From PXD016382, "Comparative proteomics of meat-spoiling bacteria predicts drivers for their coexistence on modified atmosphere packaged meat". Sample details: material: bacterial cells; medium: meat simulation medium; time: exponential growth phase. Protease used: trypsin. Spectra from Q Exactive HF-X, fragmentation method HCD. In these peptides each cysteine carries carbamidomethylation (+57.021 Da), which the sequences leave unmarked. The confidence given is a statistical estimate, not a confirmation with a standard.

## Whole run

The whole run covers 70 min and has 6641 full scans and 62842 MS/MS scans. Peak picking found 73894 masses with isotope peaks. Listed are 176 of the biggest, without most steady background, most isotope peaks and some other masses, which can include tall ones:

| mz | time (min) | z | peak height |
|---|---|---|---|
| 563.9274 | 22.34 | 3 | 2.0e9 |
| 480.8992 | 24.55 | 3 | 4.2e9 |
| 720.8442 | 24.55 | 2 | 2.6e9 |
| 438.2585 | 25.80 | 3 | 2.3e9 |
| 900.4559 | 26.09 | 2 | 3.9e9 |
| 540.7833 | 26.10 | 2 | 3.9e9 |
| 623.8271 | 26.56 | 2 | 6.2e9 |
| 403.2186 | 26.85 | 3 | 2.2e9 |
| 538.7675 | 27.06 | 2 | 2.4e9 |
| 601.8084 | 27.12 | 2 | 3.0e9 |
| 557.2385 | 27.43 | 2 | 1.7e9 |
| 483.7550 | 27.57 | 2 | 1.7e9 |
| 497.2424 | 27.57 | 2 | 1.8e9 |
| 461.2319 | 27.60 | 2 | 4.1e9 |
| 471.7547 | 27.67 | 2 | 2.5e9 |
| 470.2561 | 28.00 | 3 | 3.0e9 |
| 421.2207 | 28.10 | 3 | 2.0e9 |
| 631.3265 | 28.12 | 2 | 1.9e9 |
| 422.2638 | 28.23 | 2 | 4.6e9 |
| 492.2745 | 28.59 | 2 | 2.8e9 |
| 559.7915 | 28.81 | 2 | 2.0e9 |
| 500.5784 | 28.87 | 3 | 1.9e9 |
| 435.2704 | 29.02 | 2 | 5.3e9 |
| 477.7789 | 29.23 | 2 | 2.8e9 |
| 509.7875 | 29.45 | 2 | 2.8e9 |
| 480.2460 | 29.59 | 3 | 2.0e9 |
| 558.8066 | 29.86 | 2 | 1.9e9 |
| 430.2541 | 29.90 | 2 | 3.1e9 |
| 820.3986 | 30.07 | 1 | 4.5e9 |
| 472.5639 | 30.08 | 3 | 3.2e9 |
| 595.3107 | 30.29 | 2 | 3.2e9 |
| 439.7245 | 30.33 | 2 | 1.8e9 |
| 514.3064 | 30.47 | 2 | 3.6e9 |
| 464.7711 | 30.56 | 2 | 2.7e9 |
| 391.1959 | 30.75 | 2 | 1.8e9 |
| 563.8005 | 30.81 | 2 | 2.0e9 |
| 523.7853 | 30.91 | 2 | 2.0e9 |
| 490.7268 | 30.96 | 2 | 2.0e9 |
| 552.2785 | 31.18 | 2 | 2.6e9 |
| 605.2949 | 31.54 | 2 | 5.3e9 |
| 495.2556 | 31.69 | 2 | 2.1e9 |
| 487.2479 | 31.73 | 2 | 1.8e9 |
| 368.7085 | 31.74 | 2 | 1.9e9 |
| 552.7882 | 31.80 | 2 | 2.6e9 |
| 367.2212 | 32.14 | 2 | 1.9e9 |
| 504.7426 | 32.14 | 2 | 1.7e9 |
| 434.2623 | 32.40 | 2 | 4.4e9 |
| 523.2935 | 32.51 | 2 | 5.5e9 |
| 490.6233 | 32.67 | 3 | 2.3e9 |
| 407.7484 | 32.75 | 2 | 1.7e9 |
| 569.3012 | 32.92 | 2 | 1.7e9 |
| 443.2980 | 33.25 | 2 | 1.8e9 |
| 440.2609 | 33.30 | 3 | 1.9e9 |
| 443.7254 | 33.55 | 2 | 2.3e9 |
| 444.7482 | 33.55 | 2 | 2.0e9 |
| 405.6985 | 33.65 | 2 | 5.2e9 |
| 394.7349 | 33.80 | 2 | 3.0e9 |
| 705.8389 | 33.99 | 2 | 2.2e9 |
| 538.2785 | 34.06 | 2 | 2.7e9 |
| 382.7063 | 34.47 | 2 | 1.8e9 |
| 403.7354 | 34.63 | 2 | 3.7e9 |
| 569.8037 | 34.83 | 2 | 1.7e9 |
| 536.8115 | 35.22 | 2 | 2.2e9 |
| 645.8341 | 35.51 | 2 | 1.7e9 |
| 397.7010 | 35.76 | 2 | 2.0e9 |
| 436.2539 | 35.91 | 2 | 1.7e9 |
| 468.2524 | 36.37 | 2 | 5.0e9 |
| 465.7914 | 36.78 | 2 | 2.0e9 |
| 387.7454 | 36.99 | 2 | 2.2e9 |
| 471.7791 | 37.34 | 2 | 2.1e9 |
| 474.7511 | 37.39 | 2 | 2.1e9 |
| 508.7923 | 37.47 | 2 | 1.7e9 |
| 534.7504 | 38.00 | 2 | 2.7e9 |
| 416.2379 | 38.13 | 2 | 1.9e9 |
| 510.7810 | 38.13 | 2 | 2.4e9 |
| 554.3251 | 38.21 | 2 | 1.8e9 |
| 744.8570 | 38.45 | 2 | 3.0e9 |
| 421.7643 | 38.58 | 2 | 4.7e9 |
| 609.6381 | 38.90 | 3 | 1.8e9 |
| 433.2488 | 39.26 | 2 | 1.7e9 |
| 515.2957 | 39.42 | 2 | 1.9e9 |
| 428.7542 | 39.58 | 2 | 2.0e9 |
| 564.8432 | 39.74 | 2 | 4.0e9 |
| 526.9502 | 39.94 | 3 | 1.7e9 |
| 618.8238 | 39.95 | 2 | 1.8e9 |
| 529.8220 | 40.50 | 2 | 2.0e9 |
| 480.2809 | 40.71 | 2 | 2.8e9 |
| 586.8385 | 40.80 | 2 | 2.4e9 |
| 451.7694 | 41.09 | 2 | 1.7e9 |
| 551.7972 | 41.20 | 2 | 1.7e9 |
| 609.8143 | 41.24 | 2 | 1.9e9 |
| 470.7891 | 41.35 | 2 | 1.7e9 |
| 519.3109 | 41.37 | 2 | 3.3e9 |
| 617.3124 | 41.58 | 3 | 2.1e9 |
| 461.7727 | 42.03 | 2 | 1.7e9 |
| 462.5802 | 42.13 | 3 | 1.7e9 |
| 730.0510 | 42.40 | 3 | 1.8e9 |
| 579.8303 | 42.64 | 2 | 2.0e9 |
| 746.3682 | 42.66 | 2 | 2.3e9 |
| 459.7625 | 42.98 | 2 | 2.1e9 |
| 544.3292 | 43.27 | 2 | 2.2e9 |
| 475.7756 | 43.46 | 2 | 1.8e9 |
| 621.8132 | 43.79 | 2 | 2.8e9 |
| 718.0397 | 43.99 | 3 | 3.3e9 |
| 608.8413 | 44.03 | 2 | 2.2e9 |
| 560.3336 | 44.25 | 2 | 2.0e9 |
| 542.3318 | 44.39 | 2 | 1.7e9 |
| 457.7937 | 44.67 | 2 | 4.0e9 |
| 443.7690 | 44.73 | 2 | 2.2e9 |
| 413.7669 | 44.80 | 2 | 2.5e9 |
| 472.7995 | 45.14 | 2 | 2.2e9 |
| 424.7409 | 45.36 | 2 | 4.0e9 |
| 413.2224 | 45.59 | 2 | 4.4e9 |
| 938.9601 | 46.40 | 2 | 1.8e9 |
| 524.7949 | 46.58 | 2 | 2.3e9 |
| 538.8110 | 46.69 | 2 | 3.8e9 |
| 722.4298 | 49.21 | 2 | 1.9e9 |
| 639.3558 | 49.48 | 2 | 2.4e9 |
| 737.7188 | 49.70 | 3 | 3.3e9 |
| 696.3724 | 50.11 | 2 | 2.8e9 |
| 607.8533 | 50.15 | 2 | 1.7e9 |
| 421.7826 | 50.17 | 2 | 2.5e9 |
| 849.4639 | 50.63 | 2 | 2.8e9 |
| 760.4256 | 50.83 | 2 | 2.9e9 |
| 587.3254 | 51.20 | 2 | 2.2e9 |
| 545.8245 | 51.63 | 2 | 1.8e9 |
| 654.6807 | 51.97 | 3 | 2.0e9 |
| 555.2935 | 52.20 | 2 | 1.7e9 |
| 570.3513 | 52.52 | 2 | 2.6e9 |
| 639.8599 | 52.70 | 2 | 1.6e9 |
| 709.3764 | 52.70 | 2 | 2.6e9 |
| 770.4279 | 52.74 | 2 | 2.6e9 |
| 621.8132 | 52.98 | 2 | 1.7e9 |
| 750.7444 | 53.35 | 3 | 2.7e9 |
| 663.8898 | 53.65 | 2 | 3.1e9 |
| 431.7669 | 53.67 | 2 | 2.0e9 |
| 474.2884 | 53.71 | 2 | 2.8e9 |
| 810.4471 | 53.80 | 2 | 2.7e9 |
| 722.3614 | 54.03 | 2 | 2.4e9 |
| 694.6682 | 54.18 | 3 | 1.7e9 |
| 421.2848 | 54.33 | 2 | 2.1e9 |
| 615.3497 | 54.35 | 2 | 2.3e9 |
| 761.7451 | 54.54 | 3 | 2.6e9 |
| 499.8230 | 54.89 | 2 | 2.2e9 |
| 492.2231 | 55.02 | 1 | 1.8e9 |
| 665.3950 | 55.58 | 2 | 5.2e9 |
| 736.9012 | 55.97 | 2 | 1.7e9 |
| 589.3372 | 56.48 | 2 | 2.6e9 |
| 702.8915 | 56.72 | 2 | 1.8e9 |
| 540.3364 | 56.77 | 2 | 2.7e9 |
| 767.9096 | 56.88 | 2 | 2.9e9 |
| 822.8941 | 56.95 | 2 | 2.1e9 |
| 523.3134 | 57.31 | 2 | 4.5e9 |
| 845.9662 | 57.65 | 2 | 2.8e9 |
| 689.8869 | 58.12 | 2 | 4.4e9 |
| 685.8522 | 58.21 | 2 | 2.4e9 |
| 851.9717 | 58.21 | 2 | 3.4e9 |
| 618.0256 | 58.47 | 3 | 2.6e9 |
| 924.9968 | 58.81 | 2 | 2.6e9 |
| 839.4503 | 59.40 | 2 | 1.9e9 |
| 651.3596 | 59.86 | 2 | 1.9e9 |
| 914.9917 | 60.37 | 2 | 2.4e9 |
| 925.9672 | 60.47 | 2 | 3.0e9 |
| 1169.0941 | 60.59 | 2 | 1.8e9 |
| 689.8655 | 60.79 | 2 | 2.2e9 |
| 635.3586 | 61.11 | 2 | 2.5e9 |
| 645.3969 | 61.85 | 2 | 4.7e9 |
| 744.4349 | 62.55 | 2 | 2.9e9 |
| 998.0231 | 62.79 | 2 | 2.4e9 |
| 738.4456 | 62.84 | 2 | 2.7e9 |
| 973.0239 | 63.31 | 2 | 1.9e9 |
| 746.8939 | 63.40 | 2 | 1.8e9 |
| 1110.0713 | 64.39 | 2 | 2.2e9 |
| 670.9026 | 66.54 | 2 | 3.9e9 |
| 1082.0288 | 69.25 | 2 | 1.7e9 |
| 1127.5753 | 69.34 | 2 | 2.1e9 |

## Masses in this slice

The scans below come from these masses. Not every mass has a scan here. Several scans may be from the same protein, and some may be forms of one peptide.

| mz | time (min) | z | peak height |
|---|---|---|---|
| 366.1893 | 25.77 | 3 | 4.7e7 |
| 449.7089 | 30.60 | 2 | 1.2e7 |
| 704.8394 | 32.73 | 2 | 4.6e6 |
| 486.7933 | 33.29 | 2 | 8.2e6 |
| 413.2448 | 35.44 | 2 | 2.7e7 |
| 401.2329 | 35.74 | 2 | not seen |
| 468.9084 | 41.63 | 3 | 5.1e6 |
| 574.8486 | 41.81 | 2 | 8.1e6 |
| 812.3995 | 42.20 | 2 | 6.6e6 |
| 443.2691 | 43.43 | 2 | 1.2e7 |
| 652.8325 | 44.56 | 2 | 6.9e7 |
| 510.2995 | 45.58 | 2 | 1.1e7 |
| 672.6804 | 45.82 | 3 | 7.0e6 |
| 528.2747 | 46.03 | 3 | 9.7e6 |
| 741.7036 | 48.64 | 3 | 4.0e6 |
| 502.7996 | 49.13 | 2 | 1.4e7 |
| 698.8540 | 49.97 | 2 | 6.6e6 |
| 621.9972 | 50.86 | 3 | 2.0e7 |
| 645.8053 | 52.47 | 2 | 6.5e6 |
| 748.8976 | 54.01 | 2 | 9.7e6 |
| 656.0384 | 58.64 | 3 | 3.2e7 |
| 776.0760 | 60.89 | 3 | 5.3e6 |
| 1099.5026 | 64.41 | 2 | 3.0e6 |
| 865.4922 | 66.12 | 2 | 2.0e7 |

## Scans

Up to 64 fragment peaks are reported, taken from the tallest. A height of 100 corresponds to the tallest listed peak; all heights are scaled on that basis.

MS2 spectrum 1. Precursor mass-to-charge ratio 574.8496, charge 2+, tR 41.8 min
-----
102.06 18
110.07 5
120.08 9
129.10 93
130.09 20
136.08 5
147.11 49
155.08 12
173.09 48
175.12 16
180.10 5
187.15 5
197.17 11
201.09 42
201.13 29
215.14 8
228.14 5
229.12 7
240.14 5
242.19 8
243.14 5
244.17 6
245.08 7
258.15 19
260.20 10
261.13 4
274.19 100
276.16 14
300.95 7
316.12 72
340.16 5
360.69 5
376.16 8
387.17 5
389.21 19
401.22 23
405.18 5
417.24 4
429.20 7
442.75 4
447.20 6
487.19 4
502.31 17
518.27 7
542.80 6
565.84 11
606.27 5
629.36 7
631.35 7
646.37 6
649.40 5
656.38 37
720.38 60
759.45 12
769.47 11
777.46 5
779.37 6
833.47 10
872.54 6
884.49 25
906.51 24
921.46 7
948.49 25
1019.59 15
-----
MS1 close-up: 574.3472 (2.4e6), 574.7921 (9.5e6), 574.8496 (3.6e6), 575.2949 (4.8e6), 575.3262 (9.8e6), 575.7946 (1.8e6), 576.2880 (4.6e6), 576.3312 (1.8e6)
Hits:
1. KIEQFLIEK isolated at M+1	99%
Assigned peaks: [(102.06, "imm E"), (120.08, "imm F"), (129.10, "y1-H2O"), (130.09, "y1-NH3"), (147.11, "y1"), (242.19, "b2"), (258.15, "y2-H2O"), (276.16, "y2"), (565.84, "precursor-NH3²⁺"), (646.37, "b5"), (649.40, "y5"), (759.45, "b6"), (777.46, "y6"), (872.54, "b7"), (906.51, "y7"), (1019.59, "y8")]

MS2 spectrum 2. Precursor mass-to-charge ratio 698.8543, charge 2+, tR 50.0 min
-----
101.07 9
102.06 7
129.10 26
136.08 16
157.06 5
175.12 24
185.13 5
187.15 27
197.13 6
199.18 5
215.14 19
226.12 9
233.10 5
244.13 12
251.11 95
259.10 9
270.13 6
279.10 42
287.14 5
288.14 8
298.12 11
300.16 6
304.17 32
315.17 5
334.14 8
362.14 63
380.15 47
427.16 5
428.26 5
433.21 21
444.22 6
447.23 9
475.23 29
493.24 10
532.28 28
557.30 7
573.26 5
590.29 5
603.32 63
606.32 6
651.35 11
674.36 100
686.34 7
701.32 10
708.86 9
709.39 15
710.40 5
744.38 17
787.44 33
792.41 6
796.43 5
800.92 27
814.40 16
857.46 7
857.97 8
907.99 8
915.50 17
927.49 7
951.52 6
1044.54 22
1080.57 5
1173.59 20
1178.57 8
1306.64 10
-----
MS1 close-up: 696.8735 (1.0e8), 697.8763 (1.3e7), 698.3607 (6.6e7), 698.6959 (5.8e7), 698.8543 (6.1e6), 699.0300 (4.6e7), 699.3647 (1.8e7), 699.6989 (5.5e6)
Hits:
1. EWEEISQAYLK isolated at M+1	65%
Assigned peaks: [(102.06, "a1"), (136.08, "imm Y"), (288.14, "a2"), (298.12, "b2-H2O"), (427.16, "b3-H2O"), (532.28, "y9-NH3²⁺"), (709.39, "y6"), (951.52, "y8"), (1080.57, "y9")]

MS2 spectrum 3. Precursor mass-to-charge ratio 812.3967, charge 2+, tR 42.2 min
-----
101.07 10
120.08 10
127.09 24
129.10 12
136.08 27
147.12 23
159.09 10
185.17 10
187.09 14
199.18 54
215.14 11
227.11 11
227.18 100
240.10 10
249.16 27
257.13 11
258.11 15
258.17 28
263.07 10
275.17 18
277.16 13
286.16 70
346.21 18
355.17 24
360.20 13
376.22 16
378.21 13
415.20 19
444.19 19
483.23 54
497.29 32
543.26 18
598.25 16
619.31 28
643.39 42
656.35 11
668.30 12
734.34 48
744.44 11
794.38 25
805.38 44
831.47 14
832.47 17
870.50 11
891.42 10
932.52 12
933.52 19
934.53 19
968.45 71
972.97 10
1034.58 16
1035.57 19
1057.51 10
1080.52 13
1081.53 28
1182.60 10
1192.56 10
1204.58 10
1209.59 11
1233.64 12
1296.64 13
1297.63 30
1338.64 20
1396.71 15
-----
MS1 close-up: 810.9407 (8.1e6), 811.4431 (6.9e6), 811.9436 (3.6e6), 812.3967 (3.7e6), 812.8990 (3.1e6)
Hits:
1. VWEQIYAN(deam)GADTQK	99%
Assigned peaks: [(101.07, "imm Q"), (129.10, "y1-H2O"), (136.08, "imm Y"), (147.12, "y1"), (159.09, "imm W"), (258.17, "a2"), (275.17, "y2"), (286.16, "b2"), (376.22, "y3"), (415.20, "b3"), (444.19, "internal WEQ"), (543.26, "b4"), (619.31, "y6"), (656.35, "b5"), (734.34, "y7"), (805.38, "y8"), (968.45, "y9"), (1081.53, "y10"), (1192.56, "y11-NH3"), (1209.59, "y11"), (1338.64, "y12")]

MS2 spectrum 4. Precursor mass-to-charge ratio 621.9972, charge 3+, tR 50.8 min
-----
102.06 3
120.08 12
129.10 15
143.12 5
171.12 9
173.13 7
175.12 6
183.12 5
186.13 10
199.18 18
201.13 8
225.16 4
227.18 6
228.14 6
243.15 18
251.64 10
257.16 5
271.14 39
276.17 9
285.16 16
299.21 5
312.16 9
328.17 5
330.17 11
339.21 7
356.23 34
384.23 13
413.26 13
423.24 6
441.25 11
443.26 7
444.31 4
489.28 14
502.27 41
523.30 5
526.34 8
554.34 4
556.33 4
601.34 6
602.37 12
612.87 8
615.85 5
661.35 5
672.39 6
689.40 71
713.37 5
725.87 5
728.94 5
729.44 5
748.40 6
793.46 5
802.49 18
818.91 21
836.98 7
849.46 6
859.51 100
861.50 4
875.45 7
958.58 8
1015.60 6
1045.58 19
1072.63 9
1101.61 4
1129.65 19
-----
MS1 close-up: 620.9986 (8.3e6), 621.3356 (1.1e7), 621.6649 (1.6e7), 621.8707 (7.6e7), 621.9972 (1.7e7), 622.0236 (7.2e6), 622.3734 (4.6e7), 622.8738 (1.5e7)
Hits:
1. ILGEEGYGDKIEDLVGR isolated at M+1	80%
Assigned peaks: [(102.06, "imm E"), (175.12, "y1"), (199.18, "a2"), (227.18, "b2"), (661.35, "y12²⁺"), (725.87, "y13²⁺"), (818.91, "y15²⁺"), (875.45, "y16²⁺"), (1101.61, "y10")]

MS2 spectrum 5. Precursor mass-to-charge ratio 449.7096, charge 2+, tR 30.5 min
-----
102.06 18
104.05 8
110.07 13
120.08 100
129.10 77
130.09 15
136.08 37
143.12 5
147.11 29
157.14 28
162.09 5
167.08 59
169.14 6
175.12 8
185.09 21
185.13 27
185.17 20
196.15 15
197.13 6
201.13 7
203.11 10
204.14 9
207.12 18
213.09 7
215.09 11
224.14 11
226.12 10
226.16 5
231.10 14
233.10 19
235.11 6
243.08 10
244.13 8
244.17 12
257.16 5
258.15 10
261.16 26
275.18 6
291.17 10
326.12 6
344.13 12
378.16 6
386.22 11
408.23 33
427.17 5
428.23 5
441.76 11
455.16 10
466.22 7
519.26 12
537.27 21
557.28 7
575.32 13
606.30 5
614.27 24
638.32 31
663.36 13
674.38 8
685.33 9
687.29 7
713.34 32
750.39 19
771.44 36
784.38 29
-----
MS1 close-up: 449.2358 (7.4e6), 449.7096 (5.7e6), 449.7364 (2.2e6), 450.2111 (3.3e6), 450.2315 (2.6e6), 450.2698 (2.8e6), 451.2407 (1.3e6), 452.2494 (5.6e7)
Hits:
1. EMTEFNK	99%
Assigned peaks: [(102.06, "a1"), (104.05, "imm M"), (120.08, "imm F"), (129.10, "y1-H2O"), (130.09, "y1-NH3"), (147.11, "y1"), (233.10, "a2"), (243.08, "b2-H2O"), (244.13, "y2-NH3"), (261.16, "y2"), (344.13, "b3-H2O"), (408.23, "y3"), (519.26, "y4-H2O"), (537.27, "y4"), (638.32, "y5")]

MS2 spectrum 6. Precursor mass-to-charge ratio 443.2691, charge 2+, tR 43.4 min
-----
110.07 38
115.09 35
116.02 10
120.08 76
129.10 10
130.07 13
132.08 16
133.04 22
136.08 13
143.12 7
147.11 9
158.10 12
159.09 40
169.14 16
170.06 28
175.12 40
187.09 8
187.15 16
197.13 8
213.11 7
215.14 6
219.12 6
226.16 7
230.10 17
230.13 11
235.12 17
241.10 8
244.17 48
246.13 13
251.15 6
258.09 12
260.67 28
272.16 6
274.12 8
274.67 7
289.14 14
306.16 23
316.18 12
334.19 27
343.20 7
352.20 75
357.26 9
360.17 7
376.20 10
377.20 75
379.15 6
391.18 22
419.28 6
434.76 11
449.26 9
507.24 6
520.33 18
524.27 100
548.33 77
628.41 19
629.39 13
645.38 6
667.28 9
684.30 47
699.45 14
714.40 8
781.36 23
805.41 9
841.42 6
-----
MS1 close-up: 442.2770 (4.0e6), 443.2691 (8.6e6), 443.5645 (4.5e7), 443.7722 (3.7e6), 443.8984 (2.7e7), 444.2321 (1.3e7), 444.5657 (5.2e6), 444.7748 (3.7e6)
Hits:
1. WATAVLPK	90%
Assigned peaks: [(129.10, "y1-H2O"), (147.11, "y1"), (159.09, "imm W"), (226.16, "y2-H2O"), (230.13, "a2"), (244.17, "y2"), (357.26, "y3"), (434.76, "precursor-NH3²⁺"), (628.41, "y6"), (699.45, "y7")]
Probably mixed in: TLHPVPCFAMR/3 at m/z 443.56, with y1 175.12, b2 215.14, y2 306.16, b3 352.20, y3 377.20, b4 449.26, y4 524.27, b5 548.33, b6 645.38, y5 684.30, y6 781.36, b7 805.41

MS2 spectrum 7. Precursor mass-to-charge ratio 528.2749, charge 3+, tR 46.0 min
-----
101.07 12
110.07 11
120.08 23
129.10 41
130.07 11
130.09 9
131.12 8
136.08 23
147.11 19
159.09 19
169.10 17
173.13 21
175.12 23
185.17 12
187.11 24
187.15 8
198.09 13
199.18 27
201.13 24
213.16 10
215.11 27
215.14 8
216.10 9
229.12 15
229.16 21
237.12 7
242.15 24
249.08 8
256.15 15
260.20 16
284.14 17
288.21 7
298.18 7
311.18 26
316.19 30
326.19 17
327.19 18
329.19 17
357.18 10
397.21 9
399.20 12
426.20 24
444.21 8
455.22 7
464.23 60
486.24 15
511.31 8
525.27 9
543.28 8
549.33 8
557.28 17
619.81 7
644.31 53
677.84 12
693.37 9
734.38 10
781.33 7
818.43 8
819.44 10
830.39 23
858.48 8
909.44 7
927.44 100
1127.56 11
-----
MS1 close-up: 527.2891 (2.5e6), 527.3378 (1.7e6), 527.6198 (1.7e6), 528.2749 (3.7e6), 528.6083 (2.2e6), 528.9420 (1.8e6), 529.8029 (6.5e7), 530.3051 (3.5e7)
Hits:
1. VDLQSIPWSASHDK	99%
Assigned peaks: [(101.07, "imm Q"), (110.07, "imm H"), (129.10, "y1-H2O"), (130.09, "y1-NH3"), (147.11, "y1"), (159.09, "imm W"), (187.11, "a2"), (215.11, "b2"), (298.18, "internal SIP"), (311.18, "internal LQS-H2O"), (329.19, "internal LQS"), (357.18, "internal DLQ"), (399.20, "y3"), (444.21, "internal DLQS"), (455.22, "y8-H2O²⁺"), (464.23, "y8²⁺"), (486.24, "y4"), (525.27, "b5-H2O"), (543.28, "b5"), (557.28, "y5"), (644.31, "y6"), (830.39, "y7"), (909.44, "y8-H2O"), (927.44, "y8"), (1127.56, "y10")]

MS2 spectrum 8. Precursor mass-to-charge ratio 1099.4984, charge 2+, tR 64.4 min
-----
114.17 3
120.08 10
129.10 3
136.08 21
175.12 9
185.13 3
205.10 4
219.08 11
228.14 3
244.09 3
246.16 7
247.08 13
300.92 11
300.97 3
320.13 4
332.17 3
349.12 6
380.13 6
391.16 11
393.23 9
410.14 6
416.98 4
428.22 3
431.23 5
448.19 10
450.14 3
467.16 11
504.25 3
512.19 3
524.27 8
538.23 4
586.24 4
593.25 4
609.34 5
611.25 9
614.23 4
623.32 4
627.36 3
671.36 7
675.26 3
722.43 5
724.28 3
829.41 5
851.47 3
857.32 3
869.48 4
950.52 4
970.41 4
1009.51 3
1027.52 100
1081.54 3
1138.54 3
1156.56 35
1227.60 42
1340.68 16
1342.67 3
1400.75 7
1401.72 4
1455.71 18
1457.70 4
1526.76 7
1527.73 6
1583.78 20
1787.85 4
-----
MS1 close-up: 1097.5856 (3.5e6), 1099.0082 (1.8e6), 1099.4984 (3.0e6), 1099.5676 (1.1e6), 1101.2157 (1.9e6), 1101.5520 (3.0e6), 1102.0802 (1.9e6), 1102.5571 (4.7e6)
Hits:
1. DMYGFGADLAEPTSAFMFAR isolated at M+1	90%
Assigned peaks: [(120.08, "imm F"), (136.08, "imm Y"), (175.12, "y1"), (185.13, "internal LA"), (205.10, "internal GF"), (219.08, "a2"), (244.09, "internal GAD"), (246.16, "y2"), (247.08, "b2"), (391.16, "internal FGAD"), (393.23, "y3"), (410.14, "b3"), (467.16, "b4"), (504.25, "internal PTSAF"), (524.27, "y4"), (586.24, "a5"), (614.23, "b5"), (724.28, "b7-H2O"), (829.41, "y7"), (857.32, "b8"), (970.41, "b9"), (1009.51, "y9-H2O"), (1027.52, "y9"), (1138.54, "y10-H2O"), (1156.56, "y10"), (1227.60, "y11"), (1340.68, "y12"), (1455.71, "y13"), (1526.76, "y14"), (1583.78, "y15"), (1787.85, "y17")]

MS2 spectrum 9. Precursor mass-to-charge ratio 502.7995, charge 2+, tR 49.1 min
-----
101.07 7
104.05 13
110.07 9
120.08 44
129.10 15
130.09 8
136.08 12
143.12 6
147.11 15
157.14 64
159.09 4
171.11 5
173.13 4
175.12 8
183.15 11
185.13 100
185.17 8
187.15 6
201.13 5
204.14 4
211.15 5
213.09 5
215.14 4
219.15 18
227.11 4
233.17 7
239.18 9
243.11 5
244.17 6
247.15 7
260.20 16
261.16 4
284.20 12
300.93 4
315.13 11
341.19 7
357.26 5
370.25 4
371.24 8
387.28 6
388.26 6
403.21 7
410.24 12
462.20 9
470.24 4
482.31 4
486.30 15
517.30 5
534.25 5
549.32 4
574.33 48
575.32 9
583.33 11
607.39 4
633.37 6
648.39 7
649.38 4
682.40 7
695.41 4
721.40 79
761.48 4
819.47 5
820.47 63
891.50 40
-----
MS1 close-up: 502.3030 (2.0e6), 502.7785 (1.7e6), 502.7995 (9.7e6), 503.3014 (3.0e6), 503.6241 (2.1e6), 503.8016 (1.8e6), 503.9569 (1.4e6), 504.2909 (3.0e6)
Hits:
1. IAVFGEQLK	99%
Assigned peaks: [(101.07, "imm Q"), (120.08, "imm F"), (129.10, "y1-H2O"), (130.09, "y1-NH3"), (143.12, "internal AV-CO"), (147.11, "y1"), (157.14, "a2"), (171.11, "internal AV"), (185.13, "b2"), (219.15, "internal VF-CO"), (247.15, "internal VF"), (260.20, "y2"), (284.20, "b3"), (315.13, "internal GEQ"), (370.25, "y3-H2O"), (371.24, "y3-NH3"), (388.26, "y3"), (462.20, "internal FGEQ"), (517.30, "y4"), (574.33, "y5"), (721.40, "y6"), (820.47, "y7"), (891.50, "y8")]

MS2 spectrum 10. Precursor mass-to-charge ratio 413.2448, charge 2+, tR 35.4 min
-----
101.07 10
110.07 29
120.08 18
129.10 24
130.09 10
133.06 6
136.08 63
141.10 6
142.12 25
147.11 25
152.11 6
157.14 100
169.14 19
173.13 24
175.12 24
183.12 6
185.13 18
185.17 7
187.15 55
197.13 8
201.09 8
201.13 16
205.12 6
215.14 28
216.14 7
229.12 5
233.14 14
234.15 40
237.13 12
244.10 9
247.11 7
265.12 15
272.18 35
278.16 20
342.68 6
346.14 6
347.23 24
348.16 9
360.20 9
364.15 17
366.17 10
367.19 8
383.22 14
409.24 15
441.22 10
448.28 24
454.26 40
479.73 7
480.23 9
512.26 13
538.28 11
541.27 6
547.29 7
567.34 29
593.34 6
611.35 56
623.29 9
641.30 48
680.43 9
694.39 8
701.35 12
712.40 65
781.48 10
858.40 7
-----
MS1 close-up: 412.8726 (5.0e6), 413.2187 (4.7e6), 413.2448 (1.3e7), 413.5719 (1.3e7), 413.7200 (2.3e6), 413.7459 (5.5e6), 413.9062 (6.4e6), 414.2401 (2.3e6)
Hits:
1. ITYTLSK	99%
Assigned peaks: [(129.10, "y1-H2O"), (130.09, "y1-NH3"), (136.08, "imm Y"), (147.11, "y1"), (187.15, "a2"), (197.13, "b2-H2O"), (215.14, "b2"), (216.14, "y2-H2O"), (234.15, "y2"), (347.23, "y3"), (348.16, "internal TYT-H2O"), (360.20, "b3-H2O"), (366.17, "internal TYT"), (448.28, "y4"), (593.34, "y5-H2O"), (611.35, "y5"), (694.39, "y6-H2O"), (712.40, "y6")]

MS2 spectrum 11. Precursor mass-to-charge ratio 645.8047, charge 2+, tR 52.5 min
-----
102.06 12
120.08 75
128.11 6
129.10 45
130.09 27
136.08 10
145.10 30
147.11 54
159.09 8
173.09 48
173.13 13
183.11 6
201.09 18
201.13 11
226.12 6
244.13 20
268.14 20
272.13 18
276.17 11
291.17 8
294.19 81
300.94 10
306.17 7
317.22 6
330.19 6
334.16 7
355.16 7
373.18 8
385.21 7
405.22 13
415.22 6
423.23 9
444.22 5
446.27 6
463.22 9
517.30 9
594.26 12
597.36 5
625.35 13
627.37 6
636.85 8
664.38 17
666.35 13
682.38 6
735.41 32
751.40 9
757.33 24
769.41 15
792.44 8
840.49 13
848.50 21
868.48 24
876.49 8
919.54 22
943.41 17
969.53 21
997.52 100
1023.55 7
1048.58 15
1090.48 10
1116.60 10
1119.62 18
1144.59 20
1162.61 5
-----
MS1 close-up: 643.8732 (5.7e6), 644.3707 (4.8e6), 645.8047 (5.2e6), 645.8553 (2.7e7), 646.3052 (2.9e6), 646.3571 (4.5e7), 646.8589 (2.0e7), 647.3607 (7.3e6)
Hits:
1. VTFWYMGDGSK	99%
Assigned peaks: [(120.08, "imm F"), (129.10, "y1-H2O"), (130.09, "y1-NH3"), (136.08, "imm Y"), (147.11, "y1"), (159.09, "imm W"), (173.13, "a2"), (183.11, "b2-H2O"), (201.13, "b2"), (291.17, "y3"), (330.19, "b3-H2O"), (463.22, "y5"), (594.26, "y6"), (757.33, "y7"), (943.41, "y8"), (1090.48, "y9")]
Probably mixed in: TAAEALAFAEAVK/2 at m/z 646.36, with b2 173.09, b3 244.13, y3 317.22, b4 373.18, b5 444.22, y4 446.27, y5 517.30, y6 664.38, y7 735.41, y8 848.50, y9 919.54, y10 1048.58, y11 1119.62

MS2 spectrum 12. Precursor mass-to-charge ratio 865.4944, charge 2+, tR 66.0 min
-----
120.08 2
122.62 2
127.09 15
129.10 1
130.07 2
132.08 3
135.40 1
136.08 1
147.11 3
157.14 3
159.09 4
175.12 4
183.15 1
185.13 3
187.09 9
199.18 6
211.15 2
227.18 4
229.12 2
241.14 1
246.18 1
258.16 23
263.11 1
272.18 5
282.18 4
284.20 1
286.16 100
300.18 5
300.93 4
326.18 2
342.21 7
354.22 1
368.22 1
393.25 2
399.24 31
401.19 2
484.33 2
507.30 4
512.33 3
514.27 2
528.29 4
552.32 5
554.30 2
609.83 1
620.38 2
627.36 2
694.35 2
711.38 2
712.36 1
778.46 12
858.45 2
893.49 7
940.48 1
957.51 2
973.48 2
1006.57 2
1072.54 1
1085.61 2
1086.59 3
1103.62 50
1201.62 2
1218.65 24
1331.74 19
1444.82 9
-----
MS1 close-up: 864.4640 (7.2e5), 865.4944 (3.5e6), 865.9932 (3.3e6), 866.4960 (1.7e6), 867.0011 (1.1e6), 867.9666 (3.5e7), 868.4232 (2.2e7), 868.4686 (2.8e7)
Hits:
1. VWIIDPIDGTLNFVK	95%
Assigned peaks: [(120.08, "imm F"), (129.10, "y1-H2O"), (147.11, "y1"), (159.09, "imm W"), (183.15, "internal PI-CO"), (199.18, "internal II-CO"), (211.15, "internal PI"), (227.18, "internal II"), (229.12, "internal ID"), (246.18, "y2"), (258.16, "a2"), (272.18, "internal WI-CO"), (286.16, "b2"), (300.18, "internal WI"), (326.18, "internal IDP"), (342.21, "internal IID"), (393.25, "y3"), (399.24, "b3"), (484.33, "a4"), (507.30, "y4"), (512.33, "b4"), (528.29, "internal WIID"), (552.32, "y10²⁺"), (609.83, "y11²⁺"), (620.38, "y5"), (627.36, "b5"), (778.46, "y7"), (893.49, "y8"), (1006.57, "y9"), (1085.61, "y10-H2O"), (1086.59, "y10-NH3"), (1103.62, "y10"), (1201.62, "y11-NH3"), (1218.65, "y11"), (1331.74, "y12"), (1444.82, "y13")]

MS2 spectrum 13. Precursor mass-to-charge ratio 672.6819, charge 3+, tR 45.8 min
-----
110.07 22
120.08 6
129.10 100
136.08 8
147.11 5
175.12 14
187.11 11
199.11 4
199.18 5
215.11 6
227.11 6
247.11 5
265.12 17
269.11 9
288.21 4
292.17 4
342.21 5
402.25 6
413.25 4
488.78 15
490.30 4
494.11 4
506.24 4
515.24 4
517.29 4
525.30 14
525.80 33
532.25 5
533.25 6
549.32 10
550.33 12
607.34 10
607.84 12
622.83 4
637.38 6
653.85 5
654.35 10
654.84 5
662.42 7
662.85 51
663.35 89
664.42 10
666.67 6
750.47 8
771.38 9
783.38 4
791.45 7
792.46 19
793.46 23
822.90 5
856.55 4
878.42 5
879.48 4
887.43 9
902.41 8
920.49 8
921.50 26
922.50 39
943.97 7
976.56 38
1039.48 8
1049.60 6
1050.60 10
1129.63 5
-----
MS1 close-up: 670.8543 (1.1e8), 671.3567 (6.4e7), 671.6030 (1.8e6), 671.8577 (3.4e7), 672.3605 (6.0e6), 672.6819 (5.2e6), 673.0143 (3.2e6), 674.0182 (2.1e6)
Hits:
1. KLENNGDMHPELFTLTR isolated at M+1	99%
Assigned peaks: [(110.07, "imm H"), (120.08, "imm F"), (175.12, "y1"), (488.78, "y8²⁺"), (490.30, "y4"), (622.83, "y10²⁺"), (637.38, "y5"), (666.67, "precursor-NH3³⁺"), (750.47, "y6"), (771.38, "b7"), (822.90, "y14²⁺"), (878.42, "y15-H2O²⁺"), (887.43, "y15²⁺"), (902.41, "b8"), (943.97, "y16²⁺"), (976.56, "y8"), (1039.48, "b9")]

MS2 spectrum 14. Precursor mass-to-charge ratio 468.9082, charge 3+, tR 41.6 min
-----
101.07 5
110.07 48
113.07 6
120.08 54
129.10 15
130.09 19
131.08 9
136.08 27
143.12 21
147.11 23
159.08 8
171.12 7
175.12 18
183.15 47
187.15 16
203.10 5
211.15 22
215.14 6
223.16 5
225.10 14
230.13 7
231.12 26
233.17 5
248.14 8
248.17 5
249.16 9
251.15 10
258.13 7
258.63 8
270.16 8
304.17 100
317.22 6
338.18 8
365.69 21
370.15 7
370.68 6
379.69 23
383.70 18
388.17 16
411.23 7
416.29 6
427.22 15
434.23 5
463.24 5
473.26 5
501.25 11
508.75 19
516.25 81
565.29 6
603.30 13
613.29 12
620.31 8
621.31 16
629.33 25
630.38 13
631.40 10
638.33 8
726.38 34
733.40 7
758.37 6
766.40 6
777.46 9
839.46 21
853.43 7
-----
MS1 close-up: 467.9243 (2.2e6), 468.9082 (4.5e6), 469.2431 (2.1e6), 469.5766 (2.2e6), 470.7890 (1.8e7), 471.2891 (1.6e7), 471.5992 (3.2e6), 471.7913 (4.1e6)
Hits:
1. QFIYSHLPDER	99%
Assigned peaks: [(101.07, "a1"), (110.07, "imm H"), (120.08, "imm F"), (136.08, "imm Y"), (175.12, "y1"), (183.15, "internal LP-CO"), (211.15, "internal LP"), (223.16, "internal HL-CO"), (225.10, "internal SH"), (251.15, "internal HL"), (258.13, "b2-H2O"), (258.63, "y4²⁺"), (304.17, "y2"), (338.18, "internal SHL"), (370.15, "internal YSH-H2O"), (379.69, "b6-H2O²⁺"), (383.70, "y6²⁺"), (388.17, "internal YSH"), (427.22, "y7²⁺"), (463.24, "internal HLPD"), (501.25, "internal IYSH"), (508.75, "y8²⁺"), (516.25, "y4"), (565.29, "y9²⁺"), (621.31, "b5-H2O"), (629.33, "y5"), (758.37, "b6-H2O"), (766.40, "y6"), (853.43, "y7")]

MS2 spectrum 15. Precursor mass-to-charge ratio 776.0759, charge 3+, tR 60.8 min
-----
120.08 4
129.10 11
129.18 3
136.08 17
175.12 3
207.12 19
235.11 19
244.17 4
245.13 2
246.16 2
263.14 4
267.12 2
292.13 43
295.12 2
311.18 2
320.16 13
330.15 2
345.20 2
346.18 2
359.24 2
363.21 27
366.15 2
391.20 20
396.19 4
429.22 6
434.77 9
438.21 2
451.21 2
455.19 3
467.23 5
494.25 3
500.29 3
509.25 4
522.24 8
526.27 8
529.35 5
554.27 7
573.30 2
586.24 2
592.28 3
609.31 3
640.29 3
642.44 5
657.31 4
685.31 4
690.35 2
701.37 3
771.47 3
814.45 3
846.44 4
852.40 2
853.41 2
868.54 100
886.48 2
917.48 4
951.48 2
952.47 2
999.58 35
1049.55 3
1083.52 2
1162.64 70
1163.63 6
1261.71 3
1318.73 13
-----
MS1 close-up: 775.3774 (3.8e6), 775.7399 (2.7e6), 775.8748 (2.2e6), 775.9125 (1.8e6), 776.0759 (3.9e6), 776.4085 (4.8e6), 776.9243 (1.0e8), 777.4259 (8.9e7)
Hits:
1. KPFVEAVDYLDSFIQNGSAPK isolated at M+1	75%
Assigned peaks: [(120.08, "imm F"), (129.10, "y1-H2O"), (136.08, "imm Y"), (244.17, "y2"), (573.30, "y6"), (701.37, "y7"), (814.45, "y8"), (886.48, "b8"), (1049.55, "b9")]

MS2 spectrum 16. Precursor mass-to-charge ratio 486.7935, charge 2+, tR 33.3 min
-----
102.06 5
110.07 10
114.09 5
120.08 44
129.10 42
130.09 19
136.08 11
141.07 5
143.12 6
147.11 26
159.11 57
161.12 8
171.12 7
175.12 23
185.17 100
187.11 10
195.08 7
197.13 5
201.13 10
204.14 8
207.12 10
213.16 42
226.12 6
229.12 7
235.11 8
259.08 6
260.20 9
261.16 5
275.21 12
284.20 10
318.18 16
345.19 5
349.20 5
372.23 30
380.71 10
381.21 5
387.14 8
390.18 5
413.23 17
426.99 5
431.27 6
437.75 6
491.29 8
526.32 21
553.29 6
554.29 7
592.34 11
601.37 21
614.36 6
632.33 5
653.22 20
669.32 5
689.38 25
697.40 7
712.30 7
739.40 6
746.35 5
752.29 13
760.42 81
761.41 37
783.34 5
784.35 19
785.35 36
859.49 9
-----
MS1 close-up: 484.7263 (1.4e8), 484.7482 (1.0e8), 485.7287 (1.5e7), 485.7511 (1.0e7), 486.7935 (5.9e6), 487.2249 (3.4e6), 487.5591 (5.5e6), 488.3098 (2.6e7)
Hits:
1. LVAYITHR	99%
Assigned peaks: [(110.07, "imm H"), (136.08, "imm Y"), (175.12, "y1"), (185.17, "a2"), (213.16, "b2"), (284.20, "b3"), (345.19, "y5²⁺"), (380.71, "y6²⁺"), (413.23, "y3"), (526.32, "y4"), (689.38, "y5"), (760.42, "y6"), (859.49, "y7")]

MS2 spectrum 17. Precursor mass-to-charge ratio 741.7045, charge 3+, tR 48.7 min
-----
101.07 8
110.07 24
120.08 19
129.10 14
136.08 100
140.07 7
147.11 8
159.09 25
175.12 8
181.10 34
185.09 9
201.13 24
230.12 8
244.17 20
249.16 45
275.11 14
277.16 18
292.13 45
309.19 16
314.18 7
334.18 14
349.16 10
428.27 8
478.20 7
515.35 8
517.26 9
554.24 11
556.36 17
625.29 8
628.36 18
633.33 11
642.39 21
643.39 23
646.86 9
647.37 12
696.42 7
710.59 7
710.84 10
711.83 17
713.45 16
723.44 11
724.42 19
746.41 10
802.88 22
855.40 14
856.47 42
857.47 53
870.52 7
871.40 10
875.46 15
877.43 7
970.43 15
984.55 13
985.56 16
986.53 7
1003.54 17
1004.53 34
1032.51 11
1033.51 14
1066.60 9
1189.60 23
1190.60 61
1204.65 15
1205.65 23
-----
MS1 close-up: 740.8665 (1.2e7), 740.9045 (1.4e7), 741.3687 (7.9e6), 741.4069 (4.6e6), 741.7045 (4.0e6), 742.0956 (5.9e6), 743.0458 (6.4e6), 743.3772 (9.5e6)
Hits:
1. EVGYDKAPATWEELQDAATK isolated at M+1	80%
Assigned peaks: [(101.07, "imm Q"), (129.10, "y1-H2O"), (136.08, "imm Y"), (147.11, "y1"), (159.09, "imm W"), (201.13, "a2"), (633.33, "y6"), (746.41, "y7"), (875.46, "y8"), (1032.51, "b10"), (1033.51, "b10 M+1")]

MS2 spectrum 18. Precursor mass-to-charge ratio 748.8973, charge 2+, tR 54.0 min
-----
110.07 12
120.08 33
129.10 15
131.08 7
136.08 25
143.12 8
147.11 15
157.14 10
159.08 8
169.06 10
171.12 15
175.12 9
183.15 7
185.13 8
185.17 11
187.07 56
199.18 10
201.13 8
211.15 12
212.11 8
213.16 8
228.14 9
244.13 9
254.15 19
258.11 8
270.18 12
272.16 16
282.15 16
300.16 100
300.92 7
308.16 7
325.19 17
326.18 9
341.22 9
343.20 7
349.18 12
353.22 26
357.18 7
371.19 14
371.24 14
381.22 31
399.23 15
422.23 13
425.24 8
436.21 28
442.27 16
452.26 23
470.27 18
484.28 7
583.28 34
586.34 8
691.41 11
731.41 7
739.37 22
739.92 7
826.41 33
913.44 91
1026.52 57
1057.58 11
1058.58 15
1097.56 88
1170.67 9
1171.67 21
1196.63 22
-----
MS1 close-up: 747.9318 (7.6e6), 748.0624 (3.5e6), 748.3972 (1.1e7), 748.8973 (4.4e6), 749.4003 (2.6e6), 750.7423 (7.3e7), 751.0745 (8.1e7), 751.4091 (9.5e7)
Hits:
1. EGLVALSSGVFSSDK isolated at M+1	99%
Assigned peaks: [(120.08, "imm F"), (129.10, "y1-H2O"), (143.12, "internal GL-CO"), (147.11, "y1"), (157.14, "internal AL-CO"), (159.08, "a2"), (169.06, "b2-H2O"), (171.12, "internal GL"), (185.13, "internal AL"), (185.17, "internal LV-CO"), (187.07, "b2"), (201.13, "internal LS"), (213.16, "internal LV"), (244.13, "y2-H2O"), (270.18, "internal GLV"), (272.16, "a3"), (282.15, "b3-H2O"), (300.16, "b3"), (341.22, "internal GLVA"), (349.18, "y3"), (381.22, "b4-H2O"), (399.23, "b4"), (436.21, "y4"), (442.27, "a5"), (452.26, "b5-H2O"), (470.27, "b5"), (583.28, "y5"), (739.37, "y7"), (826.41, "y8"), (913.44, "y9"), (1026.52, "y10"), (1097.56, "y11"), (1196.63, "y12")]

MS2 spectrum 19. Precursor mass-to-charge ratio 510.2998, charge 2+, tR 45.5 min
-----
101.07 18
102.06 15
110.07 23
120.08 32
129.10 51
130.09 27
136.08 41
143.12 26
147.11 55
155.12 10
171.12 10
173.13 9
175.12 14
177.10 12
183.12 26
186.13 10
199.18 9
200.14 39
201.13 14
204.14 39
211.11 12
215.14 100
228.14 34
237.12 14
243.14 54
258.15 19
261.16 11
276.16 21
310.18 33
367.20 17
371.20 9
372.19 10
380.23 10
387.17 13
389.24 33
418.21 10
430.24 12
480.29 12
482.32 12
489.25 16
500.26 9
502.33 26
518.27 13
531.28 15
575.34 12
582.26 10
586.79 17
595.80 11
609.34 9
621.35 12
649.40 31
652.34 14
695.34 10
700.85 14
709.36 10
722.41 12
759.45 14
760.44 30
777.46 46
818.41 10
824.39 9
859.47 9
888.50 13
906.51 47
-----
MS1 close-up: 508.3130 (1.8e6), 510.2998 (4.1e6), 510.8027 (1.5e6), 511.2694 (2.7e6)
Hits:
1. IEQFLIEK	99%
Assigned peaks: [(101.07, "imm Q"), (102.06, "imm E"), (120.08, "imm F"), (129.10, "y1-H2O"), (130.09, "y1-NH3"), (147.11, "y1"), (215.14, "a2"), (243.14, "b2"), (258.15, "y2-H2O"), (261.16, "internal FL"), (371.20, "b3"), (380.23, "y6-H2O²⁺"), (389.24, "y3"), (500.26, "b4-H2O"), (502.33, "y4"), (518.27, "b4"), (649.40, "y5"), (759.45, "y6-H2O"), (760.44, "y6-NH3"), (777.46, "y6"), (888.50, "y7-H2O"), (906.51, "y7")]
Probably mixed in: INLESDHLELYGK/3 at m/z 510.94, with y2 204.14, b2 228.14, y3 367.20, y4 480.29, y5 609.34, y6 722.41

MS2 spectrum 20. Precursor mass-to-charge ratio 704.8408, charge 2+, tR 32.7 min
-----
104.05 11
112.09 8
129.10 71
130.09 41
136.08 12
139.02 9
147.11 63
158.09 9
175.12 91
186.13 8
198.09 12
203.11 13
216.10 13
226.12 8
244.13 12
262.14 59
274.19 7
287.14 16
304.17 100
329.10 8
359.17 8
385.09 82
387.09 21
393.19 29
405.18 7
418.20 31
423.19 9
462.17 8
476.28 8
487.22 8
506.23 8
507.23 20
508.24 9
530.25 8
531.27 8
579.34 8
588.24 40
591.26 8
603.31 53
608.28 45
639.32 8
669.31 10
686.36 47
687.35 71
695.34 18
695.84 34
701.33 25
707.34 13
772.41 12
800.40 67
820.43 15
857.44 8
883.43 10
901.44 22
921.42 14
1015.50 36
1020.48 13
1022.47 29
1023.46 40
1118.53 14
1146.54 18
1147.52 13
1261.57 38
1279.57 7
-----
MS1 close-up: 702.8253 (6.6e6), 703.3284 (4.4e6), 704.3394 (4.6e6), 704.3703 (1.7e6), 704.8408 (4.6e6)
Hits:
1. SDRNDLVTNMDK isolated at M+1	99%
Assigned peaks: [(104.05, "imm M"), (112.09, "imm R-NH3"), (129.10, "y1-H2O"), (130.09, "y1-NH3"), (147.11, "y1"), (198.09, "internal TN-H2O"), (216.10, "internal TN"), (244.13, "y2-H2O"), (262.14, "y2"), (359.17, "b3"), (393.19, "y3"), (462.17, "internal TNMD"), (507.23, "y4"), (588.24, "b5"), (603.31, "y10²⁺"), (608.28, "y5"), (695.34, "precursor-H2O²⁺"), (695.84, "precursor-NH3²⁺"), (701.33, "b6"), (707.34, "y6"), (772.41, "a7"), (800.40, "b7"), (820.43, "y7"), (883.43, "b8-H2O"), (901.44, "b8"), (1015.50, "b9"), (1118.53, "a10"), (1146.54, "b10"), (1261.57, "b11")]

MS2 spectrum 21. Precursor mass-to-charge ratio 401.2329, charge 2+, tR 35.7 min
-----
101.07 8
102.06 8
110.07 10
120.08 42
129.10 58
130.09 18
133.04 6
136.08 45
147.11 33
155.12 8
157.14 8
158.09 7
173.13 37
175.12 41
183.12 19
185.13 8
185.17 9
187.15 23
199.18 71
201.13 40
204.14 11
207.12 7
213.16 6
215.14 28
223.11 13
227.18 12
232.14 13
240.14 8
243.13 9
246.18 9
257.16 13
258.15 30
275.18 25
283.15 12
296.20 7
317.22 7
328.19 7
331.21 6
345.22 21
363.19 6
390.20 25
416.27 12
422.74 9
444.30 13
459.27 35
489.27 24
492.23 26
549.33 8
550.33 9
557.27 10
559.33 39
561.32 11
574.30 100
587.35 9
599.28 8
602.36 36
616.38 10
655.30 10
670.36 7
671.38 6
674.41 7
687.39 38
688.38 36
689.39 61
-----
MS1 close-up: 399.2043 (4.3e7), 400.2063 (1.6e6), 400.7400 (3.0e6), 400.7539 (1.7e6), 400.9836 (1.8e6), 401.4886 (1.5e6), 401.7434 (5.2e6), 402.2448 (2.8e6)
Hits:
1. IEDLVGR	95%
Assigned peaks: [(102.06, "imm E"), (158.09, "y1-NH3"), (175.12, "y1"), (215.14, "a2"), (232.14, "y2"), (243.13, "b2"), (331.21, "y3"), (444.30, "y4"), (559.33, "y5"), (670.36, "y6-H2O"), (688.38, "y6")]

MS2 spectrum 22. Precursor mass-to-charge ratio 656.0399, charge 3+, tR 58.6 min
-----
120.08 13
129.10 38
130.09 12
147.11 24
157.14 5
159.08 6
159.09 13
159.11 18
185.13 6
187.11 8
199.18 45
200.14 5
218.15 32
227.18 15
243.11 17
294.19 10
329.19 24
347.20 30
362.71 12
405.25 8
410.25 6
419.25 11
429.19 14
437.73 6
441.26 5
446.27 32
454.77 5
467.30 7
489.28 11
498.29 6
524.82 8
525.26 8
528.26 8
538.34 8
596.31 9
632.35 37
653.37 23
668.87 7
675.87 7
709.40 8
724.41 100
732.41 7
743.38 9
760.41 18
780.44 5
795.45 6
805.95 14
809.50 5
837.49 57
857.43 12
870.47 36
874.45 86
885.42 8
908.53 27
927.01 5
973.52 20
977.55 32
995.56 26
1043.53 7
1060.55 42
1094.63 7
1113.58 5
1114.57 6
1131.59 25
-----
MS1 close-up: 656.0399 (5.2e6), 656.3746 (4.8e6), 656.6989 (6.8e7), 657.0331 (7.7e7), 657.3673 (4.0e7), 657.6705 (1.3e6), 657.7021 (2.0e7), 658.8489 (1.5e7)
Hits:
1. LIEFLARPENQLTFFK	99%
Assigned peaks: [(120.08, "imm F"), (129.10, "y1-H2O"), (130.09, "y1-NH3"), (147.11, "y1"), (199.18, "a2"), (227.18, "b2"), (294.19, "y2"), (441.26, "y3"), (675.87, "y11²⁺"), (732.41, "y12²⁺"), (805.95, "y13²⁺"), (870.47, "y14²⁺"), (927.01, "y15²⁺")]

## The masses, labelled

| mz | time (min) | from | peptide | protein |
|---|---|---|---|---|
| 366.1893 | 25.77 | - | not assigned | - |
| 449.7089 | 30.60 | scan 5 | EMTEFNK | Sugar ABC transporter substrate-binding protein (A0AAW9K2Y7) |
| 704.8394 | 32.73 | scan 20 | SDRNDLVTNMDK isolated at M+1 | Inositol monophosphatase family protein (A0AAW9JXD4) |
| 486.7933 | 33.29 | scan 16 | LVAYITHR | Inositol monophosphatase family protein (A0AAW9JXD4) |
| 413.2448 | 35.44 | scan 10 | ITYTLSK | YcxB-like protein domain-containing protein (A0AAW9JZN6) |
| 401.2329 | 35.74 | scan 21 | IEDLVGR | Inositol monophosphatase family protein (A0AAW9JXD4) |
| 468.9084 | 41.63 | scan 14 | QFIYSHLPDER | YcxB-like protein domain-containing protein (A0AAW9JZN6) |
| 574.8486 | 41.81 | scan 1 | KIEQFLIEK isolated at M+1 | Inositol monophosphatase family protein (A0AAW9JXD4) |
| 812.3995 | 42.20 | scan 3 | VWEQIYAN(deam)GADTQK | Sugar ABC transporter substrate-binding protein (A0AAW9K2Y7) |
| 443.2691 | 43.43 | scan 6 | WATAVLPK | Sugar ABC transporter substrate-binding protein (A0AAW9K2Y7) |
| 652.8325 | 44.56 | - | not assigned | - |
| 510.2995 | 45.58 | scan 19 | IEQFLIEK | Inositol monophosphatase family protein (A0AAW9JXD4) |
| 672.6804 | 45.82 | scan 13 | KLENNGDMHPELFTLTR isolated at M+1 | YcxB-like protein domain-containing protein (A0AAW9JZN6) |
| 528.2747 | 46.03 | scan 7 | VDLQSIPWSASHDK | Sugar ABC transporter substrate-binding protein (A0AAW9K2Y7) |
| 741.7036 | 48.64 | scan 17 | EVGYDKAPATWEELQDAATK isolated at M+1 (uncertain) | Sugar ABC transporter substrate-binding protein (A0AAW9K2Y7), if the peptide is right |
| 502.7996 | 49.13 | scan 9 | IAVFGEQLK | Sugar ABC transporter substrate-binding protein (A0AAW9K2Y7) |
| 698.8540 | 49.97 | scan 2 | EWEEISQAYLK isolated at M+1 (uncertain) | Sugar ABC transporter substrate-binding protein (A0AAW9K2Y7), if the peptide is right |
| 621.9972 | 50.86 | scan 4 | ILGEEGYGDKIEDLVGR isolated at M+1 (uncertain) | Inositol monophosphatase family protein (A0AAW9JXD4), if the peptide is right |
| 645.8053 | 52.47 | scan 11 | VTFWYMGDGSK | Sugar ABC transporter substrate-binding protein (A0AAW9K2Y7) |
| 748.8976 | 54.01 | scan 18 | EGLVALSSGVFSSDK isolated at M+1 | Inositol monophosphatase family protein (A0AAW9JXD4) |
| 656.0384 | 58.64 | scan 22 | LIEFLARPENQLTFFK | Sugar ABC transporter substrate-binding protein (A0AAW9K2Y7) |
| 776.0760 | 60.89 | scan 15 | KPFVEAVDYLDSFIQNGSAPK isolated at M+1 (uncertain) | Sugar ABC transporter substrate-binding protein (A0AAW9K2Y7), if the peptide is right |
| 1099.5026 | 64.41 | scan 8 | DMYGFGADLAEPTSAFMFAR isolated at M+1 | Sugar ABC transporter substrate-binding protein (A0AAW9K2Y7) |
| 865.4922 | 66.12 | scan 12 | VWIIDPIDGTLNFVK | Inositol monophosphatase family protein (A0AAW9JXD4) |

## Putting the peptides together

- Scans 1, 12, 16, 18, 19, 20 and 21: 7 peptides of Inositol monophosphatase family protein (RAK27_16770, A0AAW9JXD4). These scans cover residues 35-55, 75-96, 152-166 and 197-204 of its 259 residues. Scan 4 may belong here too.
- Scans 3, 5, 6, 7, 8, 9, 11 and 22: 8 peptides of Sugar ABC transporter substrate-binding protein (RAK27_03945, A0AAW9K2Y7). These scans cover residues 39-49, 66-79, 188-207, 286-293, 321-336, 359-367 and 388-408 of its 416 residues. Scans 2, 15 and 17 may belong here too.
- Scans 10, 13 and 14: 3 peptides of YcxB-like protein domain-containing protein (RAK27_15795, A0AAW9JZN6). These scans cover residues 3-9, 91-107 and 172-182 of its 193 residues.